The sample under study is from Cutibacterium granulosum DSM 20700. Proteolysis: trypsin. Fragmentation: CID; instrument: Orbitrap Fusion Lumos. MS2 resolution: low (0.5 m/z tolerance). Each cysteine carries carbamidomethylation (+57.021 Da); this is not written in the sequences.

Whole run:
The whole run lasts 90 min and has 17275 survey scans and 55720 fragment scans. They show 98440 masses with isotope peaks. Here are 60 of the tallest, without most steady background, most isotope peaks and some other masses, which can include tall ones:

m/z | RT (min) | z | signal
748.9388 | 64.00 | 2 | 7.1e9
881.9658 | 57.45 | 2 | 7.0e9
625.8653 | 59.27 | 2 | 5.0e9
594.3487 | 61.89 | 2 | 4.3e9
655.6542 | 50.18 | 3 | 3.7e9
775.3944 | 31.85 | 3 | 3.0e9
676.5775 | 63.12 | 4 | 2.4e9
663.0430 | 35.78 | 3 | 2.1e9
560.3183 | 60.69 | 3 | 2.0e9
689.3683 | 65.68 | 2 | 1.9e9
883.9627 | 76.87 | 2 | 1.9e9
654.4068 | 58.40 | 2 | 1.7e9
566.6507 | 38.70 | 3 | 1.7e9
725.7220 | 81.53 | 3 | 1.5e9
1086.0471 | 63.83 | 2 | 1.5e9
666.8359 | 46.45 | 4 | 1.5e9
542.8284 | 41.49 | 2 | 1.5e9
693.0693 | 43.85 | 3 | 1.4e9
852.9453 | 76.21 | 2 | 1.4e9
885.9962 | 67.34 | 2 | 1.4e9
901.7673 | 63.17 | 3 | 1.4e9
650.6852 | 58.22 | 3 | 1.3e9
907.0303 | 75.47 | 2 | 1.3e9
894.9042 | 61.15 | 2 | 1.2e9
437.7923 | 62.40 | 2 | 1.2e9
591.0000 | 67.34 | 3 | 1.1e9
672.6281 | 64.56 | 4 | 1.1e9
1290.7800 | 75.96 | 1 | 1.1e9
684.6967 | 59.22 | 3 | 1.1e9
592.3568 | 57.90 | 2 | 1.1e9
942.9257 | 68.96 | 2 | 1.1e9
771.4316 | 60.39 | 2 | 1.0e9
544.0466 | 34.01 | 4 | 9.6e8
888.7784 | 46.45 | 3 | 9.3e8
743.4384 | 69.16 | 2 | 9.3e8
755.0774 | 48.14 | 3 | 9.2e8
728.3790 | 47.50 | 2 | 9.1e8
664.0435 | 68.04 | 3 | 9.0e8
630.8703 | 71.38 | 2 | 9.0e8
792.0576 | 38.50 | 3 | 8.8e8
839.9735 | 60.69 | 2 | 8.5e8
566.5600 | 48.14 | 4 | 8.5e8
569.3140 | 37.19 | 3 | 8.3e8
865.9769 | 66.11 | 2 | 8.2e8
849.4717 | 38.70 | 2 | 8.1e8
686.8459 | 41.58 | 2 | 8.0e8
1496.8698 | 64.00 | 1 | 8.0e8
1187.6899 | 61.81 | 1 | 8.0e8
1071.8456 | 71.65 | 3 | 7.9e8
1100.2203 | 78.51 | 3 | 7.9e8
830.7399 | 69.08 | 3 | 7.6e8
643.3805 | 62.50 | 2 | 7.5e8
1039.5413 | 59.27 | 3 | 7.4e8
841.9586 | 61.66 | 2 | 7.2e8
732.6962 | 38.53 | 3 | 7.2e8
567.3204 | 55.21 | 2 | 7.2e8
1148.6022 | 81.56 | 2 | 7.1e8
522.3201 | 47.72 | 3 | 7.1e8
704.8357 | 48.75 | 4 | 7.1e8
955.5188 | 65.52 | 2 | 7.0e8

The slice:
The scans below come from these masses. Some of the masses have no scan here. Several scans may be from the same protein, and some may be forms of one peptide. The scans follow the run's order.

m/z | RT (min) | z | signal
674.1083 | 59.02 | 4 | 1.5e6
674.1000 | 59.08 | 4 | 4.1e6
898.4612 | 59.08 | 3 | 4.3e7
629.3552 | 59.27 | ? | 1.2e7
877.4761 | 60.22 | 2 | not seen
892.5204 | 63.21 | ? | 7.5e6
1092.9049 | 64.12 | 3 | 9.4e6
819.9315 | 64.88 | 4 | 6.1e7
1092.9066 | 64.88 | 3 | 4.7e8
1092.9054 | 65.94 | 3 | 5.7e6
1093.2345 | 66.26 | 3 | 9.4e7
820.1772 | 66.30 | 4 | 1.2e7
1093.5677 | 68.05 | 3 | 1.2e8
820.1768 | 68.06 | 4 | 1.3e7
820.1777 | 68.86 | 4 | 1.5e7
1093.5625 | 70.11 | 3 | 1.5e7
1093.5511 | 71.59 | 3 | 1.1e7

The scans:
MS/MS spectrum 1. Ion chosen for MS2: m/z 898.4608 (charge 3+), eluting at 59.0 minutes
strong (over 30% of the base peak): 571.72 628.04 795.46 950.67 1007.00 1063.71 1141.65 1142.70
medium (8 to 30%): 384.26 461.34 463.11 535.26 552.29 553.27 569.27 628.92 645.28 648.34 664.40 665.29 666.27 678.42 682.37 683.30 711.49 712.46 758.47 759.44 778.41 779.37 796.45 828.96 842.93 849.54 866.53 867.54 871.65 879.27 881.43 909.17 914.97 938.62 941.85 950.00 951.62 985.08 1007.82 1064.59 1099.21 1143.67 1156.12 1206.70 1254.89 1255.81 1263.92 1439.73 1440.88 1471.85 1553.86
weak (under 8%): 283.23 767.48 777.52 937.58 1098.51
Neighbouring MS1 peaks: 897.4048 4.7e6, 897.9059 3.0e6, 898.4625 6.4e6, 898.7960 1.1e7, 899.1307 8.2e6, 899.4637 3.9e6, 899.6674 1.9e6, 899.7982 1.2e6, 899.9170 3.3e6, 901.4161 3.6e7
Possible peptides:
1) PANTNALIAATNATDIPNDHFAALTR (0.90)
Source protein: Malate dehydrogenase (H641_08667, U1GAN0)
Ion assignments: 283.23 b(3) | 384.26 b(4) | 552.29 b(6)-NH3 | 553.27 b(6)-NH3 iso1 | 569.27 b(6) | 571.72 y(10)++ | 628.04 y(11)++ | 664.40 b(7)-H2O | 678.42 y(6) | 682.37 b(7) | 683.30 b(7) iso1 | 711.49 b(15)-H2O++ | 767.48 a(8) | 778.41 b(8)-NH3 | 779.37 b(8)-NH3 iso1 | 795.46 b(8) | 796.45 b(8) iso1 | 849.54 b(9)-NH3 | 866.53 b(9) | 867.54 b(9) iso1 | 879.27 y(16)++ | 937.58 b(10) | 950.00 y(18)++ | 1007.00 y(19)++ | 1098.51 y(21)++ | 1141.65 y(10) | 1439.73 b(15)

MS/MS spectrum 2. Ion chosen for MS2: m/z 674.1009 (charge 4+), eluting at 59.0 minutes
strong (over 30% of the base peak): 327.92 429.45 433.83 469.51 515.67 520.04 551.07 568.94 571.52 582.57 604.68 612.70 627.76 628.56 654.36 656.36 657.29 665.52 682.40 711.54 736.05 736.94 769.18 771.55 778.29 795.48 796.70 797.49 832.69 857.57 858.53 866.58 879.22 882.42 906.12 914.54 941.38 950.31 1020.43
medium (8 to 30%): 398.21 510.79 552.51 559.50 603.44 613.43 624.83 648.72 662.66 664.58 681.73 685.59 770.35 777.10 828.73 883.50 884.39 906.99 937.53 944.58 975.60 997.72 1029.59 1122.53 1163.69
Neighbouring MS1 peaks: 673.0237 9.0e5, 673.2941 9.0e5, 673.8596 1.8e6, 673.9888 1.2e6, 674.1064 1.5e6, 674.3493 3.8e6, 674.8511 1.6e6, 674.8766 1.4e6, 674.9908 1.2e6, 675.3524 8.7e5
Same neutral mass as scan 1, in a different charge state and at about the same time. Shared peaks include scan 1's b(7), b(8), b(9), b(10), y(16)++ and y(18)++.
Possible peptides:
1) PANTNALIAATNATDIPNDHFAALTR (0.90)
Source protein: Malate dehydrogenase (H641_08667, U1GAN0)
Ion assignments: 603.44 b(13)-H2O++ | 612.70 b(13)++ | 682.40 b(7) | 685.59 y(12)++ | 736.05 y(13)++ | 771.55 y(14)++ | 777.10 b(16)++ | 795.48 b(8) | 828.73 y(15)++ | 866.58 b(9) | 879.22 y(16)++ | 882.42 b(18)++ | 914.54 y(17)++ | 937.53 b(10) | 950.31 y(18)++ | 997.72 y(19)-H2O++

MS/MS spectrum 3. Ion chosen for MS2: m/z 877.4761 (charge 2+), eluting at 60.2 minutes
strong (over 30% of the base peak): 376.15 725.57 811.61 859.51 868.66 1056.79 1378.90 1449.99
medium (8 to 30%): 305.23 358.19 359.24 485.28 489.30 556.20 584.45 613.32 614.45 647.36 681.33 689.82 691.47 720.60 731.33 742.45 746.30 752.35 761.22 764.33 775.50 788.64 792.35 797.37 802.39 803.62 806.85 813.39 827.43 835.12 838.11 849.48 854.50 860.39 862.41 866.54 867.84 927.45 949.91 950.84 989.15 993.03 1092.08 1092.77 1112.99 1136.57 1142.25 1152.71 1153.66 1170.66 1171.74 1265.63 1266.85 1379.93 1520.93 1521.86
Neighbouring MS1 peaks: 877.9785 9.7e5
Possible peptides:
1) VLVTGNPANTNALIAATN (0.99)
Source protein: Malate dehydrogenase (H641_08667, U1GAN0)
Ion assignments: 305.23 y(3) | 358.19 y(4)-H2O | 376.15 y(4) | 489.30 y(5) | 584.45 b(6) | 681.33 b(7) | 752.35 b(8) | 849.48 b(9)-NH3 | 866.54 b(9) | 868.66 prec-H2O++ | 1152.71 b(12) | 1153.66 b(12) iso1 | 1170.66 y(12) | 1171.74 y(12) iso1 | 1265.63 b(13) | 1378.90 b(14) | 1379.93 b(14) iso1 | 1449.99 b(15) | 1520.93 b(16) | 1521.86 b(16) iso1

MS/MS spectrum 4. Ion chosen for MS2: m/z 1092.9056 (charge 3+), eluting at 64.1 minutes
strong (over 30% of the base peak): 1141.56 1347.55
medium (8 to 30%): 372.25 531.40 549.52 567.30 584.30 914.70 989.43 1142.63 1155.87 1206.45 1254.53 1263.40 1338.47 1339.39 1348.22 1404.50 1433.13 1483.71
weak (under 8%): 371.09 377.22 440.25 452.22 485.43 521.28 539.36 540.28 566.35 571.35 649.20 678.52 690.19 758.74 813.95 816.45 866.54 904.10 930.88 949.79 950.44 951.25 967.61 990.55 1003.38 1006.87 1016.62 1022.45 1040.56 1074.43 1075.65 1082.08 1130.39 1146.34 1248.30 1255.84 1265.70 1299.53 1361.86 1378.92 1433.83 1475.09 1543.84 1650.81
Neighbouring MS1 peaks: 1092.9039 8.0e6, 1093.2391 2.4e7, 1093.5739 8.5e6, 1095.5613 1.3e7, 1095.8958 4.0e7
Against scan 2, the neutral mass is about 583.32 Da heavier. Shared peaks include that scan's y(17)++. Shifted by that mass, divided by the ion's charge: that scan's b(7) to 1265.70 (b(13) here), b(8) to 1378.92 (b(14) here), b(13)++ to 904.10 (b(19)++ here).
Possible peptides:
1) VLVTGNPANTNALIAATNATDIPNDHFAALTR (0.90)
Source protein: Malate dehydrogenase (H641_08667, U1GAN0)
Ion assignments: 372.25 y(3)-NH3 | 452.22 b(5)-H2O | 531.40 y(5) | 566.35 b(6)-H2O | 567.30 b(6)-NH3 | 571.35 y(10)++ | 584.30 b(6) | 678.52 y(6) | 866.54 b(9) | 904.10 b(19)++ | 914.70 y(17)++ | 967.61 b(10) | 989.43 y(29)+++ | 1141.56 y(10) | 1142.63 y(10) iso1 | 1155.87 y(22)++ | 1206.45 y(23)++ | 1254.53 y(11) | 1263.40 y(24)++ | 1265.70 b(13) | 1338.47 y(26)-H2O++ or y(26)-NH3++ | 1347.55 y(26)++ | 1378.92 b(14) | 1404.50 y(27)++ | 1433.13 y(28)++ | 1483.71 y(29)++

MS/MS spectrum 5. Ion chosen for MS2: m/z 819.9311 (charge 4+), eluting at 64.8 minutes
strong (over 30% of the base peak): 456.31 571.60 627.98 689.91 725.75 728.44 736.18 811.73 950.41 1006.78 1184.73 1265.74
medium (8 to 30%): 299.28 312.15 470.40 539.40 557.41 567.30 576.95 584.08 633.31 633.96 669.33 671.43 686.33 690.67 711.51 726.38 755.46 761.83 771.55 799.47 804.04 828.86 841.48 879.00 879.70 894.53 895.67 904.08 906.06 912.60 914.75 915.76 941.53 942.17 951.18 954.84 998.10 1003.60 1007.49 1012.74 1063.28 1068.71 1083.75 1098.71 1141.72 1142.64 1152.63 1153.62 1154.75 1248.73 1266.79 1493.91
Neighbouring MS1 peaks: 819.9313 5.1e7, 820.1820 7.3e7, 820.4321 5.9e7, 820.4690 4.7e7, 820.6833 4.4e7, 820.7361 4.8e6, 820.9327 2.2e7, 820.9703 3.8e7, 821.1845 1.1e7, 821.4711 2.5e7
Same neutral mass as scan 4, in a different charge state. Recurring here: scan 4's b(13), b(19)++, y(10), y(10)++ and y(17)++.
Possible peptides:
1) VLVTGNPANTNALIAATNATDIPNDHFAALTR (0.90)
Source protein: Malate dehydrogenase (H641_08667, U1GAN0)
Ion assignments: 312.15 b(3) | 470.40 b(5) | 567.30 b(6)-NH3 | 571.60 y(10)++ | 627.98 y(11)++ or y(18)-H2O+++ | 689.91 b(14)++ | 736.18 y(13)++ | 771.55 y(14)++ | 811.73 b(17)++ | 879.00 y(16)++ | 904.08 b(19)++ | 914.75 y(17)++ | 950.41 y(18)++ | 954.84 b(20)++ | 1006.78 y(19)++ | 1063.28 y(20)++ | 1068.71 b(22)++ | 1098.71 y(21)++ | 1141.72 y(10) | 1152.63 b(12) | 1153.62 b(12) iso1 | 1248.73 b(13)-NH3 | 1265.74 b(13) | 1266.79 b(13) iso1

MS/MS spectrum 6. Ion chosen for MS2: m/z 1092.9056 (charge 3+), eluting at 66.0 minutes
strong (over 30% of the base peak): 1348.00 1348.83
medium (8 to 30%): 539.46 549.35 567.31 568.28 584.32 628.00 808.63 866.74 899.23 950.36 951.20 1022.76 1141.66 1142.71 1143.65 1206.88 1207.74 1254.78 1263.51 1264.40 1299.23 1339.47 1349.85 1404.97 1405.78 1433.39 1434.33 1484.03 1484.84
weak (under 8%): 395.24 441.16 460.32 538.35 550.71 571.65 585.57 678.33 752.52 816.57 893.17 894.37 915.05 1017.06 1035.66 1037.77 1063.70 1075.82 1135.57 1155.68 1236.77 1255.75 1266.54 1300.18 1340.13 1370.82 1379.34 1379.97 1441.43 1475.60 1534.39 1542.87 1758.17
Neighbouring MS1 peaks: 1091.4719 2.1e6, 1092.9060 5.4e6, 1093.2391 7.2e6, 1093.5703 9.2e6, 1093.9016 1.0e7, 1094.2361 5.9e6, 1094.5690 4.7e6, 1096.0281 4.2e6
The same precursor as scan 4, but 2 min later. The peaks in common include that scan's b(6), b(9), y(6), y(10), y(10)++, y(11), y(22)++ and y(24)++.
Possible peptides:
1) VLVTGNPANTNALIAATNATDIPNDHFAALTR (0.90)
Source protein: Malate dehydrogenase (H641_08667, U1GAN0)
Ion assignments: 395.24 b(4)-H2O | 460.32 y(4) | 567.31 b(6)-NH3 | 568.28 b(6)-NH3 iso1 | 571.65 y(10)++ | 584.32 b(6) | 628.00 y(11)++ or y(18)-H2O+++ | 678.33 y(6) | 752.52 b(8) | 866.74 b(9) | 950.36 y(18)++ | 1135.57 b(12)-NH3 | 1141.66 y(10) | 1142.71 y(10) iso1 | 1155.68 y(22)++ | 1236.77 y(11)-H2O | 1254.78 y(11) | 1255.75 y(11) iso1 | 1263.51 y(24)++ | 1542.87 b(31)-H2O++

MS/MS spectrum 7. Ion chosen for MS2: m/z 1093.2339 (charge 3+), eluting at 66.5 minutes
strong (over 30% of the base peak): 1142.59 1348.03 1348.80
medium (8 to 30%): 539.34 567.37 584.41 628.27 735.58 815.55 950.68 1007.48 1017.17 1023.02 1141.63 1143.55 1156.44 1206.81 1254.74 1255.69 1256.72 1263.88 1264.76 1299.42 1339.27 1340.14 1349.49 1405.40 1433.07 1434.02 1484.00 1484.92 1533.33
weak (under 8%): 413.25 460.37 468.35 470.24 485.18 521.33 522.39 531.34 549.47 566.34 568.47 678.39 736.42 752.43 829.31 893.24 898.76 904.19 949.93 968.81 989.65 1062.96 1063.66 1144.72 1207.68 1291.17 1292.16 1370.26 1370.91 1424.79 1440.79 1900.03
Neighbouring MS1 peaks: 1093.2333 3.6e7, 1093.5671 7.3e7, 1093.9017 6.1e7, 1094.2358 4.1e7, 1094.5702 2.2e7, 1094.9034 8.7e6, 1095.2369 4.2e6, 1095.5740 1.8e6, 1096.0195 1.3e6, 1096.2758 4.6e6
Compared with scan 5, this peptide measures about 0.98 Da heavier. Shared peaks include scan 5's b(5), b(19)++ and y(18)++.
Possible peptides:
1) VLVTGNPANTNALIAATNATDIPN[Deamidated]DHFAALTR (0.90)
Source protein: Malate dehydrogenase (H641_08667, U1GAN0)
Ion assignments: 413.25 b(4) | 460.37 y(4) | 470.24 b(5) | 531.34 y(5) | 566.34 b(6)-H2O | 567.37 b(6)-NH3 | 568.47 b(6)-NH3 iso1 | 584.41 b(6) | 628.27 y(11)++ or y(18)-H2O+++ | 678.39 y(6) | 735.58 b(8)-NH3 | 752.43 b(8) | 815.55 y(7) | 904.19 b(19)++ | 950.68 y(18)++ | 989.65 y(29)+++ | 1007.48 y(19)++ | 1142.59 y(10) | 1143.55 y(10) iso1 | 1156.44 y(22)++ | 1206.81 y(23)++ | 1254.74 y(24)-H2O++ | 1263.88 y(24)++ | 1299.42 y(25)++ | 1348.03 y(26)++ | 1370.91 y(12) | 1484.00 y(29)++ | 1533.33 y(30)++ | 1900.03 y(18)

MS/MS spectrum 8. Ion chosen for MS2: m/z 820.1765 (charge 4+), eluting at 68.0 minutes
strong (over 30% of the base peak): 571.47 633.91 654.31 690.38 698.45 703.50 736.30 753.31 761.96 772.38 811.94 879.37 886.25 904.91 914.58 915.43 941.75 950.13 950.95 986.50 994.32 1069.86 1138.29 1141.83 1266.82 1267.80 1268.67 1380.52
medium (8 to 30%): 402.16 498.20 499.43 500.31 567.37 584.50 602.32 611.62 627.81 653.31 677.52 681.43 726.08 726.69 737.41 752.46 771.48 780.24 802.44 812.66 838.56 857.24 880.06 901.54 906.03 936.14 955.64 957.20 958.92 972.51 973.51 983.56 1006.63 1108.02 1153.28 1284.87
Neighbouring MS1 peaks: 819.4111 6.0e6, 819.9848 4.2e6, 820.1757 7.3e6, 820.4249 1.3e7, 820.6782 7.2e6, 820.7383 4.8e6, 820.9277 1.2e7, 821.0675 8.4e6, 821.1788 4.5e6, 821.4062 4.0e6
Possible peptides:
1) VLVTGNPANTN[Deamidated]ALIAATNATDIPNDHFAALTR (0.45)
2) VLVTGNPAN[Deamidated]TNALIAATNATDIPNDHFAALTR (0.35)
3) VLVTGN[Deamidated]PANTNALIAATNATDIPNDHFAALTR (0.05)
4) anything else (0.15)
Positional isomers that this scan does not fully resolve.
Source protein: Malate dehydrogenase (H641_08667, U1GAN0)
Ion assignments, taking the likeliest candidate: 567.37 b(6)-NH3 | 571.47 y(10)++ | 584.50 b(6) | 627.81 y(11)++ or y(18)-H2O+++ | 633.91 y(18)+++ or b(13)++ | 681.43 b(7) | 726.08 b(15)++ | 752.46 b(8) | 771.48 y(14)++ or y(22)+++ | 811.94 b(17)++ | 838.56 a(9) | 879.37 y(16)++ | 904.91 b(19)++ | 914.58 y(17)++ | 950.13 y(18)++ | 1006.63 y(19)++ | 1141.83 y(10) | 1266.82 b(13)

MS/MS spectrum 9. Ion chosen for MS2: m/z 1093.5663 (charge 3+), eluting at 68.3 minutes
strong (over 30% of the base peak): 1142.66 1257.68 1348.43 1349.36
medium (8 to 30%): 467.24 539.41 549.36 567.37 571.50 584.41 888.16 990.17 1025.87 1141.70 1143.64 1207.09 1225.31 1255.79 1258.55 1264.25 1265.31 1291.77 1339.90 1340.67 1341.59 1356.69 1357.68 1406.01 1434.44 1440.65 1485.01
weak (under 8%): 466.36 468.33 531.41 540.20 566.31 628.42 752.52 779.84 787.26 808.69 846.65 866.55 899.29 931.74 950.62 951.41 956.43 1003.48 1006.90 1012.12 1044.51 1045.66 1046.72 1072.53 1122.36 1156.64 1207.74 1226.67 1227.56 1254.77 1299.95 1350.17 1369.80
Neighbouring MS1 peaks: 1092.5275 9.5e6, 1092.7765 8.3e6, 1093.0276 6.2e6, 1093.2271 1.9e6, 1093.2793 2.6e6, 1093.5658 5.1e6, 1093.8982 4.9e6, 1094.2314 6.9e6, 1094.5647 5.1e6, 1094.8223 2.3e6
Relative to scan 7, this peptide measures about 1.00 Da heavier. The peaks in common include scan 7's b(6), b(8), y(5), y(10), y(22)++, y(23)++, y(24)++ and y(26)++.
Possible peptides:
1) VLVTGNPANTN[Deamidated]ALIAATNATDIPN[Deamidated]DHFAALTR (0.55)
2) VLVTGNPANTNALIAATN[Deamidated]ATDIPN[Deamidated]DHFAALTR (0.15)
3) VLVTGNPANTN[Deamidated]ALIAATN[Deamidated]ATDIPNDHFAALTR (0.10)
4) anything else (0.20)
Positional isomers that this scan does not fully resolve.
Source protein: Malate dehydrogenase (H641_08667, U1GAN0), if the peptide is right
Ion assignments, taking the likeliest candidate: 531.41 y(5) | 566.31 b(6)-H2O | 567.37 b(6)-NH3 | 584.41 b(6) | 752.52 b(8) | 866.55 b(9) | 990.17 y(29)+++ | 1142.66 y(10) | 1143.64 y(10) iso1 | 1156.64 y(22)++ | 1207.09 y(23)++ | 1255.79 y(11) | 1264.25 y(24)++ | 1299.95 y(25)++ | 1348.43 y(26)++

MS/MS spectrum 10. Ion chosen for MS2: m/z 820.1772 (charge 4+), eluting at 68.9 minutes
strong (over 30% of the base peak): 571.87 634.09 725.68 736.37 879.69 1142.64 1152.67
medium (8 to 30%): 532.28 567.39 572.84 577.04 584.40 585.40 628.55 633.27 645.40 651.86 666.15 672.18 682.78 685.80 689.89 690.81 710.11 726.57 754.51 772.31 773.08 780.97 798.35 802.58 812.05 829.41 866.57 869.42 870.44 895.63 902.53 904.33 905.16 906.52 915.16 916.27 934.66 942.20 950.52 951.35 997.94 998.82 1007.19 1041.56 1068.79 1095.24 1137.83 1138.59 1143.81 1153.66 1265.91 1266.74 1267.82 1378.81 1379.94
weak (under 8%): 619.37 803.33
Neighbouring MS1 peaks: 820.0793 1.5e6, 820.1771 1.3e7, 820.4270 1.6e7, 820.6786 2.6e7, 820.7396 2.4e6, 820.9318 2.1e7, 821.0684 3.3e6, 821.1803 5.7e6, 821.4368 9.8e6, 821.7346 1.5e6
The same neutral mass as scan 7, in a different charge state, but 2 min later. Recurring here: that scan's b(6), b(19)++, y(10) and y(19)++.
Possible peptides:
1) VLVTGNPANTNALIAATNATDIPN[Deamidated]DHFAALTR (0.55)
2) anything else (0.45)
Source protein: Malate dehydrogenase (H641_08667, U1GAN0), if the peptide is right
Ion assignments: 567.39 b(6)-NH3 | 571.87 y(10)++ | 584.40 b(6) | 619.37 y(11)-H2O++ | 634.09 y(18)+++ | 725.68 b(15)++ | 736.37 y(13)++ | 803.33 b(17)-NH3++ | 866.57 b(9) | 879.69 y(16)++ | 904.33 b(19)++ | 915.16 y(17)++ | 950.52 y(18)++ or b(10)-NH3 | 1007.19 y(19)++ | 1068.79 b(22)++ | 1142.64 y(10) | 1143.81 y(10) iso1 | 1152.67 b(12) | 1153.66 b(12) iso1 | 1265.91 b(13) | 1266.74 b(13) iso1 | 1378.81 b(14) | 1379.94 b(14) iso1

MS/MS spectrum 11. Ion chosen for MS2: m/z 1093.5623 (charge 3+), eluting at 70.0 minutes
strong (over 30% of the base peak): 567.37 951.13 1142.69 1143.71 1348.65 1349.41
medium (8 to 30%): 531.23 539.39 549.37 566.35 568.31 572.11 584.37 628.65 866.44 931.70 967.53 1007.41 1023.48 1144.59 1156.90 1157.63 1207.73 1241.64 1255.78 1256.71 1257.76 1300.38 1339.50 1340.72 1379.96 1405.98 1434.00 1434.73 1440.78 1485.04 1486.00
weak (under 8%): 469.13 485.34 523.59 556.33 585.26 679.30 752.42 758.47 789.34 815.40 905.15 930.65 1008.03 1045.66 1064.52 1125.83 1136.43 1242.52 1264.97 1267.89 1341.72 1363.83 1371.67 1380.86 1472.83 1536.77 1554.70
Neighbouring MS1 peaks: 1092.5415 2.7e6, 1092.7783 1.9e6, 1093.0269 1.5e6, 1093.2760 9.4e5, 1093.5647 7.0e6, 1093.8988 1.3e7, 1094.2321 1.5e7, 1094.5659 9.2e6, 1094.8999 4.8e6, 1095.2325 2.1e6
Possible peptides:
1) VLVTGNPANTNALIAATN[Deamidated]ATDIPN[Deamidated]DHFAALTR (0.30)
2) VLVTGNPANTN[Deamidated]ALIAATNATDIPN[Deamidated]DHFAALTR (0.05)
3) anything else (0.65)
Positional isomers that this scan does not fully resolve.
Source protein: Malate dehydrogenase (H641_08667, U1GAN0), if the peptide is right
Ion assignments, taking the likeliest candidate: 523.59 y(9)++ | 531.23 y(5) | 566.35 b(6)-H2O | 567.37 b(6)-NH3 | 568.31 b(6)-NH3 iso1 | 572.11 y(10)++ | 584.37 b(6) | 585.26 b(6) iso1 | 628.65 y(11)++ or y(18)-H2O+++ | 815.40 y(7) | 866.44 b(9) | 930.65 y(8) | 951.13 y(18)++ | 967.53 b(10) | 1007.41 y(19)++ | 1045.66 y(9) | 1142.69 y(10) | 1156.90 y(22)++ | 1255.78 y(11) | 1256.71 y(11) iso1 | 1339.50 y(26)-H2O++ | 1348.65 y(26)++ | 1434.00 y(28)++

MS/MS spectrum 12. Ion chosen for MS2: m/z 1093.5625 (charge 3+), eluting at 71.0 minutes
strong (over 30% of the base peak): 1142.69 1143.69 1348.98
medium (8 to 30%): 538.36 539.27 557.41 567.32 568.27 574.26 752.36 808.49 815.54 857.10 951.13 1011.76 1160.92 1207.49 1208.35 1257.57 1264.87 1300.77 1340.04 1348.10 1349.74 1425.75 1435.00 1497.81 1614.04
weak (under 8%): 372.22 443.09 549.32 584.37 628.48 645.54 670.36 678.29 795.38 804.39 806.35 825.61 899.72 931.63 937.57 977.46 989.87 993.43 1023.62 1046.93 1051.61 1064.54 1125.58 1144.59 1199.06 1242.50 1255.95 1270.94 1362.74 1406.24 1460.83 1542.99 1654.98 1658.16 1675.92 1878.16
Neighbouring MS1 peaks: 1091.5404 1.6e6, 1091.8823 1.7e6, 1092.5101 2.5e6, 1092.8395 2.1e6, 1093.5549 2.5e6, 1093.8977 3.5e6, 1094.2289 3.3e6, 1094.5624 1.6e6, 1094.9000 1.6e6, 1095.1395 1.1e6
Compared with scan 7, this peptide measures about 0.99 Da heavier. The peaks in common include scan 7's b(6), b(8), y(6), y(7), y(10), y(18)++ and y(26)++.
Possible peptides:
1) VLVTGNPANTNALIAATN[Deamidated]ATDIPN[Deamidated]DHFAALTR (0.60)
2) VLVTGNPANTN[Deamidated]ALIAATNATDIPN[Deamidated]DHFAALTR (0.20)
3) anything else (0.20)
Positional isomers that this scan does not fully resolve.
Source protein: Malate dehydrogenase (H641_08667, U1GAN0), if the peptide is right
Ion assignments, taking the likeliest candidate: 372.22 y(3)-NH3 | 567.32 b(6)-NH3 | 568.27 b(6)-NH3 iso1 | 584.37 b(6) | 678.29 y(6) | 752.36 b(8) | 815.54 y(7) | 951.13 y(18)++ | 1125.58 y(10)-NH3 | 1142.69 y(10) | 1143.69 y(10) iso1 | 1207.49 y(23)++ | 1348.10 y(26)++ | 1542.99 y(14)

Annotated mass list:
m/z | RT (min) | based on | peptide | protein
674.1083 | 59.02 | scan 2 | PANTNALIAATNATDIPNDHFAALTR | Malate dehydrogenase (U1GAN0)
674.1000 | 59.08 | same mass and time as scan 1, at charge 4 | PANTNALIAATNATDIPNDHFAALTR | Malate dehydrogenase (U1GAN0)
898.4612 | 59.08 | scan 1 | PANTNALIAATNATDIPNDHFAALTR | Malate dehydrogenase (U1GAN0)
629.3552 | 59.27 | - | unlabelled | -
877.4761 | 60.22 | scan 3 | VLVTGNPANTNALIAATN | Malate dehydrogenase (U1GAN0)
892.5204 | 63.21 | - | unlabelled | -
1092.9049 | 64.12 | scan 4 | VLVTGNPANTNALIAATNATDIPNDHFAALTR | Malate dehydrogenase (U1GAN0)
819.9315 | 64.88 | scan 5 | VLVTGNPANTNALIAATNATDIPNDHFAALTR | Malate dehydrogenase (U1GAN0)
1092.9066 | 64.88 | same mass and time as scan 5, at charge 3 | VLVTGNPANTNALIAATNATDIPNDHFAALTR | Malate dehydrogenase (U1GAN0)
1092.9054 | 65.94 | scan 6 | VLVTGNPANTNALIAATNATDIPNDHFAALTR | Malate dehydrogenase (U1GAN0)
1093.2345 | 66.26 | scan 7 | VLVTGNPANTNALIAATNATDIPN[Deamidated]DHFAALTR | Malate dehydrogenase (U1GAN0)
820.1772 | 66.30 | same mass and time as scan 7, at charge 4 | VLVTGNPANTNALIAATNATDIPN[Deamidated]DHFAALTR | Malate dehydrogenase (U1GAN0)
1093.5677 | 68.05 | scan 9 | VLVTGNPANTN[Deamidated]ALIAATNATDIPN[Deamidated]DHFAALTR (uncertain) | Malate dehydrogenase (U1GAN0), if the peptide is right
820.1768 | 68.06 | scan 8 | VLVTGNPANTN[Deamidated]ALIAATNATDIPNDHFAALTR (site uncertain) | Malate dehydrogenase (U1GAN0)
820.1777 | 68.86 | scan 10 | VLVTGNPANTNALIAATNATDIPN[Deamidated]DHFAALTR (uncertain) | Malate dehydrogenase (U1GAN0), if the peptide is right
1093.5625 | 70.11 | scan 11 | VLVTGNPANTNALIAATN[Deamidated]ATDIPN[Deamidated]DHFAALTR (only a guess) | Malate dehydrogenase (U1GAN0), if the peptide is right
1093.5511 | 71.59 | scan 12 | VLVTGNPANTNALIAATN[Deamidated]ATDIPN[Deamidated]DHFAALTR (uncertain) | Malate dehydrogenase (U1GAN0), if the peptide is right

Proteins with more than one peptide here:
- Scans 1, 2, 3, 4, 5, 6, 7 and 8: 3 peptides of Malate dehydrogenase (H641_08667, U1GAN0). These scans cover residues 137-168 of its 338 residues. Scans 9, 10, 11 and 12 may belong here too.